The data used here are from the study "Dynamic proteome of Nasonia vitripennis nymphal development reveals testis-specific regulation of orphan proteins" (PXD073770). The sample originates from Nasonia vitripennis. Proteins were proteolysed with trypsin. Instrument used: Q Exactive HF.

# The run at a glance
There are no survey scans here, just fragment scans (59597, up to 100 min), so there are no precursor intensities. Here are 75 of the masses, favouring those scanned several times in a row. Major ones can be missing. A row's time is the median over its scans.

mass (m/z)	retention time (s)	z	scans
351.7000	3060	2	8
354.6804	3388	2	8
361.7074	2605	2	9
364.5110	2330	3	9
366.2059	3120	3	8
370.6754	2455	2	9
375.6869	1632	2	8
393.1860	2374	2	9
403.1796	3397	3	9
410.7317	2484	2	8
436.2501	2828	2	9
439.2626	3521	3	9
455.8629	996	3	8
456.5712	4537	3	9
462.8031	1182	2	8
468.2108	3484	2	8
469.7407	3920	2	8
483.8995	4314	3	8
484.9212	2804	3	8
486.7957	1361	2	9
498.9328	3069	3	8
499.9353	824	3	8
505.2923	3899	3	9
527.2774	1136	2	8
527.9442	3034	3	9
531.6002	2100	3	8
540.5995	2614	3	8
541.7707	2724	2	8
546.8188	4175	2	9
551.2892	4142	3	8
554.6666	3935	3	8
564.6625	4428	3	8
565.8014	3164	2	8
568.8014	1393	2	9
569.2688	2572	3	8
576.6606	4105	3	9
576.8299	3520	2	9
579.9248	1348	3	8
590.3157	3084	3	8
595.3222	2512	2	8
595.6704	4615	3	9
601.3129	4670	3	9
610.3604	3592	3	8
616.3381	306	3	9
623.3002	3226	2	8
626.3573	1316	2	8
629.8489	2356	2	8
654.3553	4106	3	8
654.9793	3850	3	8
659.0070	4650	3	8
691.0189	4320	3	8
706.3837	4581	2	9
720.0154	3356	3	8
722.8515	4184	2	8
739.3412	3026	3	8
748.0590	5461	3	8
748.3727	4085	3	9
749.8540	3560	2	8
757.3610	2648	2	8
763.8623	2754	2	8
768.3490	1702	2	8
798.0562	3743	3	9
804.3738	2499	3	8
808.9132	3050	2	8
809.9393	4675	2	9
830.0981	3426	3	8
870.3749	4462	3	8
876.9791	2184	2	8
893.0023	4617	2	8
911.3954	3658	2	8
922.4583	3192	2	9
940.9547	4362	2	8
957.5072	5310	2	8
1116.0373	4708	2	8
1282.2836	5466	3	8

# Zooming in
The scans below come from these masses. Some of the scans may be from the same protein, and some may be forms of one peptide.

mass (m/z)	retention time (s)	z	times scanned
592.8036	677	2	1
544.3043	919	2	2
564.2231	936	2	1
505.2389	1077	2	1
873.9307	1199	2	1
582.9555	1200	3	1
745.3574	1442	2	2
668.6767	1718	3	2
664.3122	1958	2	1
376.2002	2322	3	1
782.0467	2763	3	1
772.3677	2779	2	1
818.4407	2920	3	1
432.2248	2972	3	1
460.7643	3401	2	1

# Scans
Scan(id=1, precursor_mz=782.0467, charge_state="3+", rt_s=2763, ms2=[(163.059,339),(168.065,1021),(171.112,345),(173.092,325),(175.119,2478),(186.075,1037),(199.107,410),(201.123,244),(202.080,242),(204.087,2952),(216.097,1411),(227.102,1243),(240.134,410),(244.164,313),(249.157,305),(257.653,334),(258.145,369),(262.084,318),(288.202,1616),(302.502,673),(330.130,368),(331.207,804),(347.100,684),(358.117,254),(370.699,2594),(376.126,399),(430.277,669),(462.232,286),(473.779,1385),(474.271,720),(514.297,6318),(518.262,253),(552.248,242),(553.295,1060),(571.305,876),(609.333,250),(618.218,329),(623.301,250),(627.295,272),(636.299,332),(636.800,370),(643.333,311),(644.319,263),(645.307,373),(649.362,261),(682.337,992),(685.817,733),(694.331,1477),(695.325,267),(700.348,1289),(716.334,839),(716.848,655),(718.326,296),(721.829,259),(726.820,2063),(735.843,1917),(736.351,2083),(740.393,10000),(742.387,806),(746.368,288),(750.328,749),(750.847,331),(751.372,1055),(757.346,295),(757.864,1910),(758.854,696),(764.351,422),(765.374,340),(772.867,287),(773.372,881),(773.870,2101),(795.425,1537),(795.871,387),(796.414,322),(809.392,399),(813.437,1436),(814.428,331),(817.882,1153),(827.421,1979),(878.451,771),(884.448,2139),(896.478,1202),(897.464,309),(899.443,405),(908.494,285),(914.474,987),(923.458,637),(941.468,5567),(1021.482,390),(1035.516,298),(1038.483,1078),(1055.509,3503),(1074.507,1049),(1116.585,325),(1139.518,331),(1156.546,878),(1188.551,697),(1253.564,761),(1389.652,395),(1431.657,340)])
Assigned peaks: 175.119 y1 +R, 288.202 y2 +I, 514.297 y4 +PE, 257.653 y4 2+, 643.333 y5 +E, 740.393 y6 +P, 370.699 y6 2+, 827.421 y7 +S, 884.448 y8 +G, 941.468 y9 +G, 1055.509 y10 +N, 1156.546 y11 +T, 330.130 b3 +EAE, 571.305 b5 +KL, 700.348 b6 +E, 813.437 b7 +L, 914.474 b8 +T, 1074.507 b9 +C(+57.02), 1188.551 b10 +N, 645.307 b11 2+ +T, 923.458 y9-H2O, 462.232 y9-H2O 2+, 1038.483 y10-NH3, 1139.518 y11-NH3, 1253.564 y12-NH3, 627.295 y12-NH3 2+, 757.346 y14-H2O 2+, 553.295 b5-H2O, 682.337 b6-H2O, 795.425 b7-H2O, 796.414 b7-NH3, 896.478 b8-H2O, 897.464 b8-NH3, 636.299 b11-H2O 2+, 636.800 b11-NH3 2+, 721.829 b13-H2O 2+, 173.092 a2, 199.107 PE-CO internal, 202.080 GGS internal, 216.097 NT internal, 227.102 PE internal, 240.134 EK-H2O internal, 258.145 EK internal, 262.084 TC(+57.02) internal, 358.117 TC(+57.02)N-H2O internal, 376.126 TC(+57.02)N internal
Best hit: EAEKLELTC(+57.02)NTNGGSPEPEIR (90%)
Source protein: Echinoid (A0A7M7M752)

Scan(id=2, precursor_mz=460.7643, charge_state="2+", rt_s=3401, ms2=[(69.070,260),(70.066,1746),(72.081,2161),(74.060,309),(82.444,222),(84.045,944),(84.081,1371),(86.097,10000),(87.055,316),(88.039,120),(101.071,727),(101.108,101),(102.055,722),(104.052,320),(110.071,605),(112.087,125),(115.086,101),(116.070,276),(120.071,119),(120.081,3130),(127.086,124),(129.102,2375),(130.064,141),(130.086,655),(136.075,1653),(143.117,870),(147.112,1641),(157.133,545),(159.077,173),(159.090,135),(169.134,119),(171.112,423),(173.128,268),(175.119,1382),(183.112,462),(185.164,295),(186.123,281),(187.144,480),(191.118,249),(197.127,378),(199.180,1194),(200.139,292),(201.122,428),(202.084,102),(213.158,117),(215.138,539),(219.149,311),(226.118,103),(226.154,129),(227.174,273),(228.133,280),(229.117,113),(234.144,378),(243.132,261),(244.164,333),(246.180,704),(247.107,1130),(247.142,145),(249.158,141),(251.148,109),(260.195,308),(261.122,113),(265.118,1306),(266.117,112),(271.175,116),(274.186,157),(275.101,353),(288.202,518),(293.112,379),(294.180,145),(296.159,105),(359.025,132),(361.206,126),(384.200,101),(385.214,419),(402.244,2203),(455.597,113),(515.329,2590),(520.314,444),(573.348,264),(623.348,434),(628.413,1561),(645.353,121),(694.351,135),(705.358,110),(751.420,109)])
Assigned peaks: 175.119 y1 +R, 288.202 y2 +I, 402.244 y3 +N, 515.329 y4 +I, 628.413 y5 +L, 293.112 b2 +EY, 271.175 y2-NH3, 275.101 b2-H2O, 102.055 a1, 265.118 a2, 199.180 LI-CO internal, 200.139 IN-CO internal, 227.174 LI internal, 228.133 IN internal, 84.045 imm. E-H2O, 86.097 imm. L/I, 87.055 imm. N, 112.087 imm. R-NH3, 136.075 imm. Y
Best hit: EYLINIR (98%)
Source protein: Uncharacterized protein (100115223, A0A7M7TC53)

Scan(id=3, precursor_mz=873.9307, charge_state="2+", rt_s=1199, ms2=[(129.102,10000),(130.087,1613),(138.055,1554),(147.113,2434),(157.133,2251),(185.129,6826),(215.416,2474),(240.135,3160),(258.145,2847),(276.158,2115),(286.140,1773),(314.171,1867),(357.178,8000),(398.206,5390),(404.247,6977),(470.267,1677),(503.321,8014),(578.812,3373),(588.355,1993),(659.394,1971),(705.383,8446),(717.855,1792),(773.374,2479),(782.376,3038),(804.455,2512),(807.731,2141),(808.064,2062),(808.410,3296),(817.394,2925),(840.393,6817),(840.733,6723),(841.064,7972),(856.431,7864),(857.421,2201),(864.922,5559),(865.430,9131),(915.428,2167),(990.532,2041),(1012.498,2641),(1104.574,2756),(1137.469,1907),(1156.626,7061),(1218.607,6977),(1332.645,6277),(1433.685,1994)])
Assigned peaks: 147.113 y1 +K, 276.158 y2 +E, 404.247 y3 +K, 503.321 y4 +V, 705.383 y6 +SD, 804.455 y7 +V, 990.532 y9 +DA, 1104.574 y10 +N, 1218.607 y11 +N, 1332.645 y12 +N, 1433.685 y13 +T, 817.394 y15 2+ +AE, 185.129 b2 +IA, 314.171 b3 +E, 129.102 y1-H2O, 130.087 y1-NH3, 258.145 y2-H2O, 773.374 y14-NH3 2+, 157.133 a2, 864.922 precursor-H2O 2+, 865.430 precursor-NH3 2+, 286.140 DAV internal
Best hit: IAETNNNDAVSDVKEK (99%)
Source protein: Uncharacterized protein (100115223, A0A7M7TC53)

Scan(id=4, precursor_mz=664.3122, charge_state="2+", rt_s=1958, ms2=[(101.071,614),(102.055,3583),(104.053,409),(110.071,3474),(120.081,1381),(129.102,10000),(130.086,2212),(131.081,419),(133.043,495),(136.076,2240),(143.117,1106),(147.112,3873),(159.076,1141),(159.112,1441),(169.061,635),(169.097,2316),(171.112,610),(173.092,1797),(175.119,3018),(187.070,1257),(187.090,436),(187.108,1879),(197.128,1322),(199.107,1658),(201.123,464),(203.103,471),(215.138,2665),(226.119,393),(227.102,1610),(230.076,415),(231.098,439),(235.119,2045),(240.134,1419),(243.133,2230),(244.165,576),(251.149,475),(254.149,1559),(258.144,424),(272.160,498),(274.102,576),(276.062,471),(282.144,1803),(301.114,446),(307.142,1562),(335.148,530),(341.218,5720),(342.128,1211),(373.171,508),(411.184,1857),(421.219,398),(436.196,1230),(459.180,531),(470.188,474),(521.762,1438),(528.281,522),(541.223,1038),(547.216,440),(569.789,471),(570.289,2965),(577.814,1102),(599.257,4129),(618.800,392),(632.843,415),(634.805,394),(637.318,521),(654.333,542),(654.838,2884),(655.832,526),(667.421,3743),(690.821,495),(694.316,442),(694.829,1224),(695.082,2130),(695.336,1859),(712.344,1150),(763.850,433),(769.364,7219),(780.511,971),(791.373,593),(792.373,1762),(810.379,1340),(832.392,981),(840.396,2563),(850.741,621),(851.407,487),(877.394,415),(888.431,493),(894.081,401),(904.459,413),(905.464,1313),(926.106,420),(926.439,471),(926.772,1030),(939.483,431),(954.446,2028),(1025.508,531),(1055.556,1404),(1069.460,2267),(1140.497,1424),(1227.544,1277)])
Assigned peaks: 175.119 y1 +R, 335.148 y2 +C(+57.02), 436.196 y3 +T, 599.257 y4 +Y, 712.344 y5 +I, 769.364 y6 +G, 840.396 y7 +A, 954.446 y8 +N, 1069.460 y9 +D, 1140.497 y10 +A, 1227.544 y11 +S, 187.108 b2 +VS, 258.144 b3 +A, 373.171 b4 +D, 169.097 b2-H2O, 240.134 b3-H2O, 470.188 b5-NH3, 541.223 b6-NH3, 159.112 a2, 274.102 SAD internal, 301.114 ADN internal, 133.043 imm. C(cam), 136.076 imm. Y
Best hit: VSADNAGIYTC(+57.02)R isolated at M+1 (99%)
Source protein: Echinoid (A0A7M7M752)

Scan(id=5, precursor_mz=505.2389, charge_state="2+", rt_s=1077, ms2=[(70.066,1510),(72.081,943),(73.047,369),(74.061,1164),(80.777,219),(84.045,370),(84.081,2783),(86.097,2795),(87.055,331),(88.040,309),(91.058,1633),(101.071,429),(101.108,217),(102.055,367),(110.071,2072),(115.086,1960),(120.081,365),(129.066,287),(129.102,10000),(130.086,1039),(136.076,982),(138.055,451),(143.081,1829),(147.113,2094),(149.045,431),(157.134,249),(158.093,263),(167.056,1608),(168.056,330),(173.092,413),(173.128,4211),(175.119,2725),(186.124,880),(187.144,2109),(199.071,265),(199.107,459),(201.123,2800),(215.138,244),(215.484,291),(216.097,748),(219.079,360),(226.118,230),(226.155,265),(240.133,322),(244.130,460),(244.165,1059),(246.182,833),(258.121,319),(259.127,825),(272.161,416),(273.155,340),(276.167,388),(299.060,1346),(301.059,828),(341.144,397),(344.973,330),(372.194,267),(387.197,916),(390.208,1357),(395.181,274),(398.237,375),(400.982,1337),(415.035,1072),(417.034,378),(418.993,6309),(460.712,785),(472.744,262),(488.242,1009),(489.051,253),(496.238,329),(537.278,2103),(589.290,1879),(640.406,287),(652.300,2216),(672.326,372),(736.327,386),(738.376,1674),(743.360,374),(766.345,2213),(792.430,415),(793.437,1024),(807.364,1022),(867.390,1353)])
Assigned peaks: 175.119 y1 +R, 276.167 y2 +T, 390.208 y3 +N, 537.278 y4 +F, 652.300 y5 +D, 766.345 y6 +N, 867.390 y7 +T, 143.081 b2 +AA, 244.130 b3 +T, 158.093 y1-NH3, 372.194 y3-H2O, 460.712 y8-H2O 2+, 226.118 b3-H2O, 341.144 b4-NH3, 115.086 a2, 496.238 precursor-H2O 2+, 74.061 imm. T, 87.055 imm. N, 88.040 imm. D, 120.081 imm. F
Best hit: AATNDFNTR (99%)
Source protein: Galactokinase (A0A7M7Q5Z6)

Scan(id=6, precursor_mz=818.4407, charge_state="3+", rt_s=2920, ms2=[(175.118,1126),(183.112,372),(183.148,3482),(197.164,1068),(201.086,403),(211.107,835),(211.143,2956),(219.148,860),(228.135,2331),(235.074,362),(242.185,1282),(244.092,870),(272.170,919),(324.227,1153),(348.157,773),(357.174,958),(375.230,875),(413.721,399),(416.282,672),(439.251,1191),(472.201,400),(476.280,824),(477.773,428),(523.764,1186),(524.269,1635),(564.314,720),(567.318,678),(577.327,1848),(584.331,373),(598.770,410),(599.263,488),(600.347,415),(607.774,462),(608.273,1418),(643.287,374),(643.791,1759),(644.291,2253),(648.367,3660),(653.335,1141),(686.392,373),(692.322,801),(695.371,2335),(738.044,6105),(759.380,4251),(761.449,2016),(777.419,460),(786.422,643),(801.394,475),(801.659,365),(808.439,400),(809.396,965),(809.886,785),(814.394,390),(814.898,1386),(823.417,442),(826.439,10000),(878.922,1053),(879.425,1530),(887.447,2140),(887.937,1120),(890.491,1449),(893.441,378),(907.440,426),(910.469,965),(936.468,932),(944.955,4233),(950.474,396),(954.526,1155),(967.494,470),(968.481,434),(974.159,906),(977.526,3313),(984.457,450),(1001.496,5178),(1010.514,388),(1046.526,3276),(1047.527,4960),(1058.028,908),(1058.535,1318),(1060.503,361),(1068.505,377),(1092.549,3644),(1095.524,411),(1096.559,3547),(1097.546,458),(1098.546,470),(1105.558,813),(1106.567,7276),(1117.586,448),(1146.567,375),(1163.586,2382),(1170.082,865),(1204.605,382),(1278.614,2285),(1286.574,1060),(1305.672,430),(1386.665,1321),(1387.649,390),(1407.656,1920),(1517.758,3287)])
Assigned peaks: 175.118 y1 +R, 272.170 y2 +P, 600.347 y6, 826.439 y8 +PE, 413.721 y8 2+, 954.526 y9 +K, 477.773 y9 2+, 1117.586 y10 +Y, 1305.672 y12 +TS, 653.335 y12 2+, 1517.758 y14 +PD, 759.380 y14 2+, 823.417 y15 2+ +Q, 887.447 y16 2+ +Q, 944.955 y17 2+ +D, 1001.496 y18 2+ +I, 1058.028 y19 2+ +I, 1106.567 y20 2+ +P, 738.044 y20 3+, 242.185 b2 +KI, 808.439 y8-H2O, 814.394 y15-H2O 2+, 814.898 y15-NH3 2+, 878.922 y16-NH3 2+, 1097.546 y20-H2O 2+, 324.227 IPI internal, 357.174 IDQ internal, 439.251 PIID internal, 692.322 PDTSYK internal, 695.371 PIIDQQ internal, 879.425 y16-NH3 2+ isotope, 1058.535 y19 2+ isotope
Best hit: KIPIIDQQPDTSYKPEGTAVPR (95%)
Source protein: Uncharacterized protein (100115223, A0A7M7TC53)

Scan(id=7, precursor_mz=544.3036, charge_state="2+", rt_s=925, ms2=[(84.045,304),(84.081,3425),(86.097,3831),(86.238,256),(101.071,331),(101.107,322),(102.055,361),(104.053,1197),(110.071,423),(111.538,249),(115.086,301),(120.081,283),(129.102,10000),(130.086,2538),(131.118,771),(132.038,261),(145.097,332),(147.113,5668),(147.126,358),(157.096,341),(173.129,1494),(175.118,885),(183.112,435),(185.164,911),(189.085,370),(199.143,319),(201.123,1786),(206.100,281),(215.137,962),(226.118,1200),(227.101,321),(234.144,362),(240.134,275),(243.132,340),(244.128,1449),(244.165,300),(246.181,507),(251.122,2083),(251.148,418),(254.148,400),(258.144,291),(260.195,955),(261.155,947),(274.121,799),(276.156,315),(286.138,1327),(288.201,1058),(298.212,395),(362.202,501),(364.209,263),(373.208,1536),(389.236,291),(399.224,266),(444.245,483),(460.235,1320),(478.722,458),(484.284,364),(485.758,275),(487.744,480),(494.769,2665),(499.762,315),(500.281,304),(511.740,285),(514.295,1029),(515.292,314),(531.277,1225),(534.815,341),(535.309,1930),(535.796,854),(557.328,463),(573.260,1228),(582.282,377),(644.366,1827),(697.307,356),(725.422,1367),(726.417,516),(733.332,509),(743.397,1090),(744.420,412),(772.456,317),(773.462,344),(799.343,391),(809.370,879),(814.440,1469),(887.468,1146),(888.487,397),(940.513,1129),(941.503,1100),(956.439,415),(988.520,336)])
Assigned peaks: 147.113 y1 +K, 276.156 y2 +E, 373.208 y3 +P, 460.235 y4 +S, 531.277 y5 +A, 644.366 y6 +L, 772.456 y7 +K, 988.520 y9 +TD, 494.769 y9 2+, 201.123 b2 +VT, 444.245 b4 +DK, 557.328 b5 +L, 941.503 b9, 129.102 y1-H2O, 130.086 y1-NH3, 258.144 y2-H2O, 485.758 y9-H2O 2+, 183.112 b2-H2O, 173.129 a2, 535.796 precursor-NH3 2+, 84.045 imm. E-H2O, 84.081 imm. K-NH3, 86.097 imm. L/I, 101.107 imm. K, 102.055 imm. E
Best hit: VTDKLASPEK (99%)
Source protein: Uncharacterized protein (100115223, A0A7M7TC53)

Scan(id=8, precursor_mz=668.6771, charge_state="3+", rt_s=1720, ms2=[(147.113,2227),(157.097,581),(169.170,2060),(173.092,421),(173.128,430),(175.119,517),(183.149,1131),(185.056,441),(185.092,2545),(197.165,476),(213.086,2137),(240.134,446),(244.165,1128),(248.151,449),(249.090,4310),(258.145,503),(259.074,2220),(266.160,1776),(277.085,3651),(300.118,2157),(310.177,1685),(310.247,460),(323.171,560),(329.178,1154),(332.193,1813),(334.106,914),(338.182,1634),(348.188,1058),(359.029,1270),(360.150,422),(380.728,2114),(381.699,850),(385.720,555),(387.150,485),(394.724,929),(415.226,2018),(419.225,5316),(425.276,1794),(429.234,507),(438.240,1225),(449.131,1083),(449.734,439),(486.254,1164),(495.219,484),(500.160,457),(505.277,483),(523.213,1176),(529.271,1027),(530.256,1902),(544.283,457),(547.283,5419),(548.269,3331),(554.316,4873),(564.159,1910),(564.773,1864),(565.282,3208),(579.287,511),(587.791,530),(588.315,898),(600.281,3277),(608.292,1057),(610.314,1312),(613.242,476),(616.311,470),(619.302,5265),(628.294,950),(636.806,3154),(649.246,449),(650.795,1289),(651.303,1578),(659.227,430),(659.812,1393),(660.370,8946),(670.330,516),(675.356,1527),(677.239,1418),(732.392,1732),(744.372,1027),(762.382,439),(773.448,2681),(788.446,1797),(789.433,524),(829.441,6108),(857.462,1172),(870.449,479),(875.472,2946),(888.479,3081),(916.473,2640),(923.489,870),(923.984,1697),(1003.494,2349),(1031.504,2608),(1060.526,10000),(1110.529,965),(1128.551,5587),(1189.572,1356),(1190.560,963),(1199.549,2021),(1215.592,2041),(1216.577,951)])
Assigned peaks: 147.113 y1 +K, 348.188 y3 +NS, 548.269 y5 +AE, 619.302 y6 +A, 732.392 y7 +I, 829.441 y8 +P, 415.226 y8 2+, 916.473 y9 +S, 1031.504 y10 +D, 1128.551 y11 +P, 564.773 y11 2+, 1215.592 y12 +S, 608.292 y12 2+, 266.160 b2 +HK, 588.315 b6, 675.356 b7 +S, 338.182 b7 2+, 788.446 b8 +I, 394.724 b8 2+, 875.472 b9 +S, 438.240 b9 2+, 544.283 b11 2+ +PD, 587.791 b12 2+ +S, 530.256 y5-H2O, 449.734 y9-H2O 2+, 1110.529 y11-H2O, 248.151 b2-H2O, 329.178 b7-H2O 2+, 385.720 b8-H2O 2+, 857.462 b9-H2O, 429.234 b9-H2O 2+, 579.287 b12-NH3 2+, 300.118 SPD internal, 323.171 PGPA internal, 387.150 SPDS internal
Best hit: HKPGPASISPDSPIAAENSK isolated at M+1 (98%)
Source protein: Echinoid (A0A7M7M752)

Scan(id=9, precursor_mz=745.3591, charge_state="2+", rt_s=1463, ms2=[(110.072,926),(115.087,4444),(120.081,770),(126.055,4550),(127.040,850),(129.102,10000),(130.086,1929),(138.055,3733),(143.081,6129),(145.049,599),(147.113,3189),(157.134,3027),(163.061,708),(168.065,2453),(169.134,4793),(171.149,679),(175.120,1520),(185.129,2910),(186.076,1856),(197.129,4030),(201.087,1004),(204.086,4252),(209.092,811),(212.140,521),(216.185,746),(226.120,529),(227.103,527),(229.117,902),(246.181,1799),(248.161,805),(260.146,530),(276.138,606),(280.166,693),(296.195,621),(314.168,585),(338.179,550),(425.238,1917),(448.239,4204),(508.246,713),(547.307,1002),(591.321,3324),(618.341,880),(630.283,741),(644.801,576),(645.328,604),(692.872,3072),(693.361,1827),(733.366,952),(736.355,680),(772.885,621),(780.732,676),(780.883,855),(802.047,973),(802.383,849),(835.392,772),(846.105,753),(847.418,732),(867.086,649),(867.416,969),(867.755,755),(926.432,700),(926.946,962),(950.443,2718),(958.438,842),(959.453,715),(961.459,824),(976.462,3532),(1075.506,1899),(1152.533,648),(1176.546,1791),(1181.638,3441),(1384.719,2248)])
Relative to scan 3, this peptide measures about 257.14 Da lighter. Recurring here: scan 3's b2, b3 and y1. Moved by the same mass: scan 3's y4 to 246.181 (y2 here), y6 to 448.239 (y4 here), y7 to 547.307 (y5 here), y10 to 847.418 (y8 here), y11 to 961.459 (y9 here).
Assigned peaks: 147.113 y1 +K, 246.181 y2 +V, 448.239 y4 +SD, 547.307 y5 +V, 618.341 y6 +A, 733.366 y7 +D, 847.418 y8 +N, 961.459 y9 +N, 1075.506 y10 +N, 1176.546 y11 +T, 185.129 b2 +IA, 314.168 b3 +E, 129.102 y1-H2O, 130.086 y1-NH3, 157.134 a2, 736.355 precursor-H2O 2+
Best hit: IAETNNNDAVSDVK (99%)
Source protein: Uncharacterized protein (100115223, A0A7M7TC53)

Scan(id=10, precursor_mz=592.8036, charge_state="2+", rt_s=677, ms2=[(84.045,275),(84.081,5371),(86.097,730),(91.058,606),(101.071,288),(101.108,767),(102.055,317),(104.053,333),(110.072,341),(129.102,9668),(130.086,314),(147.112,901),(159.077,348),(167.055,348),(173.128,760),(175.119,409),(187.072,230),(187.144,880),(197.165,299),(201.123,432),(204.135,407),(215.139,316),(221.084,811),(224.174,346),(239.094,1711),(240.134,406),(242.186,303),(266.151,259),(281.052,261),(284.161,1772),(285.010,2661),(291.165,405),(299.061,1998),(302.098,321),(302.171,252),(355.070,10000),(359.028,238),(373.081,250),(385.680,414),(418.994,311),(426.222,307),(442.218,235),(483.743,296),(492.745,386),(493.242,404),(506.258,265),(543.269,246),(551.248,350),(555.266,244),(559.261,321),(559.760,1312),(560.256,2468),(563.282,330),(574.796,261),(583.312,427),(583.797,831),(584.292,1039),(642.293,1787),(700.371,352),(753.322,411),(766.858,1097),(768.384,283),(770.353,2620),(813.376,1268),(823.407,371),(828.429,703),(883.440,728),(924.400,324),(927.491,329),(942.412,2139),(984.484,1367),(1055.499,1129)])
Assigned peaks: 175.119 y1 +R, 426.222 y4 +GHG, 555.266 y5 +E, 642.293 y6 +S, 770.353 y7 +Q, 385.680 y7 2+, 883.440 y8 +I, 442.218 y8 2+, 984.484 y9 +T, 492.745 y9 2+, 543.269 y10 2+ +T, 201.123 b2 +VT, 302.171 b3 +T, 753.322 y7-NH3, 483.743 y9-H2O 2+, 284.161 b3-H2O, 173.128 a2, 583.797 precursor-H2O 2+, 584.292 precursor-NH3 2+, 84.045 imm. E-H2O, 86.097 imm. L/I, 101.071 imm. Q, 102.055 imm. E, 110.072 imm. H, 493.242 y9 2+ isotope
Best hit: VTTIQSEGHGR (99%)
Source protein: Echinoid (A0A7M7M752)
Probable second peptide in the scan: KLESYGSQSGK [z=2] - 147.112 y1, 204.135 y2, 242.186 b2, 291.165 y3, 506.258 y5, 813.376 y8, 942.412 y9, 1055.499 y10

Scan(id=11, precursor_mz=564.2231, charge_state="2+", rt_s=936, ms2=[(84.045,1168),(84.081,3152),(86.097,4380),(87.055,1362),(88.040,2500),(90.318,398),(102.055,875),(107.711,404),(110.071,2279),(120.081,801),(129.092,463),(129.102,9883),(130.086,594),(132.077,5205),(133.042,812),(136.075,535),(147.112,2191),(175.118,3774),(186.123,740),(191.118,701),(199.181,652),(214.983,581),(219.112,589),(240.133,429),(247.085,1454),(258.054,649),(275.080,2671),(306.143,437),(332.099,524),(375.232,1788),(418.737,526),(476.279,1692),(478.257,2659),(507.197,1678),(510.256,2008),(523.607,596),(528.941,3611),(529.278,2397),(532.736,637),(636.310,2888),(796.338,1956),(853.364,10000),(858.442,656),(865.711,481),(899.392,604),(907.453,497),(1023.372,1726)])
Assigned peaks: 175.118 y1 +R, 375.232 y3 +SL, 476.279 y4 +T, 636.310 y5 +C(+57.02), 796.338 y6 +C(+57.02), 853.364 y7 +G, 507.197 y8 2+ +C(+57.02), 275.080 b2 +NC(+57.02), 332.099 b3 +G, 258.054 b2-NH3, 87.055 a1, 247.085 a2, 86.097 imm. L/I, 133.042 imm. C(cam)
Best hit: NC(+57.02)GC(+57.02)C(+57.02)TSLR (99%)
Source protein: DUF4773 domain-containing protein (A0A7M7GEH6)

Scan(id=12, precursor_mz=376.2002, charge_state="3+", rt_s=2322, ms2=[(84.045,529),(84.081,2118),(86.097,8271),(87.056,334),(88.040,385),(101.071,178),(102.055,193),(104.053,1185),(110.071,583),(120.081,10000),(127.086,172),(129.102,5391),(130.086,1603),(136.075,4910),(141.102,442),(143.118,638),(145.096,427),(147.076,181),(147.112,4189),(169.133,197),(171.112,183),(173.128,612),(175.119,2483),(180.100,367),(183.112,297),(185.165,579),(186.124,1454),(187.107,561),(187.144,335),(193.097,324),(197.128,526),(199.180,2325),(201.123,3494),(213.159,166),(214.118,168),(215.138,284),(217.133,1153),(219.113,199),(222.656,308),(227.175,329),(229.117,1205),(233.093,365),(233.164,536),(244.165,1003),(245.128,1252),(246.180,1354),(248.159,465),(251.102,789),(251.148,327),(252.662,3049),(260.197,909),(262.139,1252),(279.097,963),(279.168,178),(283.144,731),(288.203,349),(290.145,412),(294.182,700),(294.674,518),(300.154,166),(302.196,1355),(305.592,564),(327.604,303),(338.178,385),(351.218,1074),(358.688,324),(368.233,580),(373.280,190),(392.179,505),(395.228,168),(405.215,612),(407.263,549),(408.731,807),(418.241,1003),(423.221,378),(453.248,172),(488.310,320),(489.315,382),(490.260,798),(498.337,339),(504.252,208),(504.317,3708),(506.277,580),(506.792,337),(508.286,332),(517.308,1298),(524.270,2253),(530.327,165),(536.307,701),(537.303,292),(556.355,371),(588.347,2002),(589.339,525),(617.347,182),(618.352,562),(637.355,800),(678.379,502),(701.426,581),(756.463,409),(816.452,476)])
Assigned peaks: 175.119 y1 +R, 290.145 y2 +D, 418.241 y3 +K, 517.308 y4 +V, 588.347 y5 +A, 294.674 y5 2+, 701.426 y6 +L, 351.218 y6 2+, 816.452 y7 +D, 408.731 y7 2+, 490.260 y8 2+ +Y, 283.144 a2, 300.154 DLA internal, 392.179 YDL internal, 84.081 imm. K-NH3, 86.097 imm. L/I, 88.040 imm. D, 120.081 imm. F, 136.075 imm. Y
Best hit: FYDLAVKDR (99%)
Source protein: DUF4773 domain-containing protein (A0A7M7GEH6)

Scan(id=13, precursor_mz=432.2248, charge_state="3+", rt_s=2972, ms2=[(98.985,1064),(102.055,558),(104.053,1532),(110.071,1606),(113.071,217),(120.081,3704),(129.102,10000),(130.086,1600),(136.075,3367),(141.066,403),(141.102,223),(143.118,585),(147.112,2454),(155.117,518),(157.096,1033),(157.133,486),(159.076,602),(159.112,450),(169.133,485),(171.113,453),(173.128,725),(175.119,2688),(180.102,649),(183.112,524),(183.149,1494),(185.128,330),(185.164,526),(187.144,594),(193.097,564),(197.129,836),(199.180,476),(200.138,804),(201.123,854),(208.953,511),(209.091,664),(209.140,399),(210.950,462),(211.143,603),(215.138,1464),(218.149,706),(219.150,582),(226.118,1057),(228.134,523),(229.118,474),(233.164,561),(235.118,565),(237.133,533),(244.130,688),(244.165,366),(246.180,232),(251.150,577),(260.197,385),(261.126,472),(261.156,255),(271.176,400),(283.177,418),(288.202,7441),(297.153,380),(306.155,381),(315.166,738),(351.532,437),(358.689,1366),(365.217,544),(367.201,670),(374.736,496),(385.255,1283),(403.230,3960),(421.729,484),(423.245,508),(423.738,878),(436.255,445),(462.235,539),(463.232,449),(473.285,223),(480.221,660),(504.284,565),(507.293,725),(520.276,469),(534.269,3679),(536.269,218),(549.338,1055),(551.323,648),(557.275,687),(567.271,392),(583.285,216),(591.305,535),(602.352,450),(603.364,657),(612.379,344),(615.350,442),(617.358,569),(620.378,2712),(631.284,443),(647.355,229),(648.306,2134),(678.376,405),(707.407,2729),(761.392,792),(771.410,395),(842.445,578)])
Assigned peaks: 175.119 y1 +R, 288.202 y2 +L, 403.230 y3 +D, 647.355 y5 +IM, 306.155 b3 +APH, 534.269 b5 +VE, 648.306 b6 +N, 761.392 b7 +I, 271.176 y2-NH3, 631.284 b6-NH3, 141.102 a2, 463.232 PHVE internal, 480.221 HVEN internal, 102.055 imm. E, 104.053 imm. M, 110.071 imm. H
Best hit: APHVENIMDLR (99%)
Source protein: Uncharacterized protein (100115223, A0A7M7TC53)

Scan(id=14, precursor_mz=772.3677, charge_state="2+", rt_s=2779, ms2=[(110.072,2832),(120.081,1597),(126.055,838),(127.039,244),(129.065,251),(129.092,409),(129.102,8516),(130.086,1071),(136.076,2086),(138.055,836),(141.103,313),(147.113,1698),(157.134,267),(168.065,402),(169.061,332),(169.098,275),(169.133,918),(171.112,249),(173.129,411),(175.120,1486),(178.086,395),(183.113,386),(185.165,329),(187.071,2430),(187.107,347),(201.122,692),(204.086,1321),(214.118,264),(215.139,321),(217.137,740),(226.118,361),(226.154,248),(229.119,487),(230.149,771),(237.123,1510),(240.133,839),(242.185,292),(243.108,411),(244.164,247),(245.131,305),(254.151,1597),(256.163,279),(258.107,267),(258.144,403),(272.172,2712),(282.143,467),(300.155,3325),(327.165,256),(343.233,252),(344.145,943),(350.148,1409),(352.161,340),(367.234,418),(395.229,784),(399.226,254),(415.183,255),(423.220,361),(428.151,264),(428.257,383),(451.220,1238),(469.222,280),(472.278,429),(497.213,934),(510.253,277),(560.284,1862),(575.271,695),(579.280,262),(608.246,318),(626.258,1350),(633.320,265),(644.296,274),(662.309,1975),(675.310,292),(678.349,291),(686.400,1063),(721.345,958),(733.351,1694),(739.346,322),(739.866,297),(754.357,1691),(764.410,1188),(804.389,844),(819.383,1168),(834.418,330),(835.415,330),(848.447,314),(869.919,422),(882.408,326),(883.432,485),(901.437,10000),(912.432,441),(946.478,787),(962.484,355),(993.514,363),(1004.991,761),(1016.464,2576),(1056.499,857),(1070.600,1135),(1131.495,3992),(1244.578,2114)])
Assigned peaks: 175.120 y1 +R, 272.172 y2 +P, 575.271 y5 +SSE, 662.309 y6 +S, 733.351 y7 +A, 804.389 y8 +A, 901.437 y9 +P, 451.220 y9 2+, 1016.464 y10 +D, 1131.495 y11 +D, 1244.578 y12 +L, 187.071 b2 +EG, 300.155 b3 +I, 882.408 b9, 1056.499 b11 +SS, 644.296 y6-H2O, 883.432 y9-H2O, 169.061 b2-H2O, 282.143 b3-H2O, 395.229 b4-H2O, 510.253 b5-H2O, 240.133 PAA internal, 327.165 PAAS internal, 344.145 LDD internal, 399.226 GILD internal
Best hit: EGILDDPAASSSEPR (99%)
Source protein: Echinoid (A0A7M7M752)

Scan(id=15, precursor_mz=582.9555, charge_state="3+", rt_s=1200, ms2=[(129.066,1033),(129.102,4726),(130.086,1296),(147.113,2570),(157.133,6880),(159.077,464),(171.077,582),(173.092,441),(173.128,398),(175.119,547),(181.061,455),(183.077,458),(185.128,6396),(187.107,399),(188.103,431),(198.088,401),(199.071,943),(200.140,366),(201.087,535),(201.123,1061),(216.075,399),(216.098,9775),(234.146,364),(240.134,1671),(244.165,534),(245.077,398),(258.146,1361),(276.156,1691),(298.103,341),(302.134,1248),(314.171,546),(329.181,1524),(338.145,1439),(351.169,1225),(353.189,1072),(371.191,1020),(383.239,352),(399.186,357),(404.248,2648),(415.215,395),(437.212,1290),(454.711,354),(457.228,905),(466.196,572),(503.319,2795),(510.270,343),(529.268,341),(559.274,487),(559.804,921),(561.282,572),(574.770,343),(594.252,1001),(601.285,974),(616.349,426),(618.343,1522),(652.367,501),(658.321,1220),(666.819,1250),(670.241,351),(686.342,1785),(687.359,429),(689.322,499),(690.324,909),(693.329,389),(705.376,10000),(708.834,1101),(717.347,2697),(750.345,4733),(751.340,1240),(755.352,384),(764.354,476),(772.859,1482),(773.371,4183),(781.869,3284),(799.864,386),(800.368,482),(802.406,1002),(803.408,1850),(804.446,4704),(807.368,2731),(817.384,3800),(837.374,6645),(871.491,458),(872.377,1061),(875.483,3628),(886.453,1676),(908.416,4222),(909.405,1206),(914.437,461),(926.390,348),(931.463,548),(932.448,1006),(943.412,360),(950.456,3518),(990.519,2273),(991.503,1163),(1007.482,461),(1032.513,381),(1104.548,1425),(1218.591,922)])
The same neutral mass as scan 3, at another charge and at about the same time. Recurring here: scan 3's y2, y3, y4, y6, y7, y9, y11 and y15 2+.
Assigned peaks: 147.113 y1 +K, 276.156 y2 +E, 404.248 y3 +K, 503.319 y4 +V, 618.343 y5 +D, 705.376 y6 +S, 353.189 y6 2+, 804.446 y7 +V, 875.483 y8 +A, 990.519 y9 +D, 1104.548 y10 +N, 1218.591 y11 +N, 666.819 y12 2+ +N, 717.347 y13 2+ +T, 781.869 y14 2+ +E, 817.384 y15 2+ +A, 185.128 b2 +IA, 314.171 b3 +E, 415.215 b4 +T, 529.268 b5 +N, 872.377 b8 +NND, 943.412 b9 +A, 129.102 y1-H2O, 130.086 y1-NH3, 258.146 y2-H2O, 687.359 y6-H2O, 601.285 y11-NH3 2+, 658.321 y12-NH3 2+, 708.834 y13-NH3 2+, 772.859 y14-H2O 2+, 926.390 b9-NH3, 157.133 a2, 173.092 AE-CO internal, 183.077 AE-H2O internal, 187.107 VS internal, 201.087 AE internal, 302.134 AET internal
Best hit: IAETNNNDAVSDVKEK (99%)
Source protein: Uncharacterized protein (100115223, A0A7M7TC53)
Probable second peptide in the scan: TNLSGVQDGM(+15.99)K [z=2] - 216.098 b2, 329.181 b3, 351.169 y3, 466.196 y4, 594.252 y5, 750.345 y7, 837.374 y8, 950.456 y9

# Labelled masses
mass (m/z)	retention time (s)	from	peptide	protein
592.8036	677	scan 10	VTTIQSEGHGR	Echinoid (A0A7M7M752)
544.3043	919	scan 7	VTDKLASPEK	Uncharacterized protein (A0A7M7TC53)
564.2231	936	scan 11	NC(+57.02)GC(+57.02)C(+57.02)TSLR	DUF4773 domain-containing protein (A0A7M7GEH6)
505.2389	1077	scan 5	AATNDFNTR	Galactokinase (A0A7M7Q5Z6)
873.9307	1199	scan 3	IAETNNNDAVSDVKEK	Uncharacterized protein (A0A7M7TC53)
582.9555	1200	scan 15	IAETNNNDAVSDVKEK	Uncharacterized protein (A0A7M7TC53)
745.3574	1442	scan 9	IAETNNNDAVSDVK	Uncharacterized protein (A0A7M7TC53)
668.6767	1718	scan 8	HKPGPASISPDSPIAAENSK isolated at M+1	Echinoid (A0A7M7M752)
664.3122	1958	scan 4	VSADNAGIYTC(+57.02)R isolated at M+1	Echinoid (A0A7M7M752)
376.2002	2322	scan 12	FYDLAVKDR	DUF4773 domain-containing protein (A0A7M7GEH6)
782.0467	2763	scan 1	EAEKLELTC(+57.02)NTNGGSPEPEIR	Echinoid (A0A7M7M752)
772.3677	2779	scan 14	EGILDDPAASSSEPR	Echinoid (A0A7M7M752)
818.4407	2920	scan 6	KIPIIDQQPDTSYKPEGTAVPR	Uncharacterized protein (A0A7M7TC53)
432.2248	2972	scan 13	APHVENIMDLR	Uncharacterized protein (A0A7M7TC53)
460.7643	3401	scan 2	EYLINIR	Uncharacterized protein (A0A7M7TC53)

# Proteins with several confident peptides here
- Scans 1, 4, 8, 10 and 14: 5 peptides of Echinoid (A0A7M7M752). These scans cover residues 150-170, 366-377, 404-423, 548-558 and 886-900 of its 1196 residues.
- Scans 2, 3, 6, 7, 9, 13 and 15: 6 peptides of Uncharacterized protein (100115223, A0A7M7TC53). These scans cover residues 43-68, 71-92, 200-210 and 317-323 of its 363 residues.
- Scans 11 and 12: 2 peptides of DUF4773 domain-containing protein (A0A7M7GEH6). These scans cover residues 36-44 and 106-114 of its 180 residues.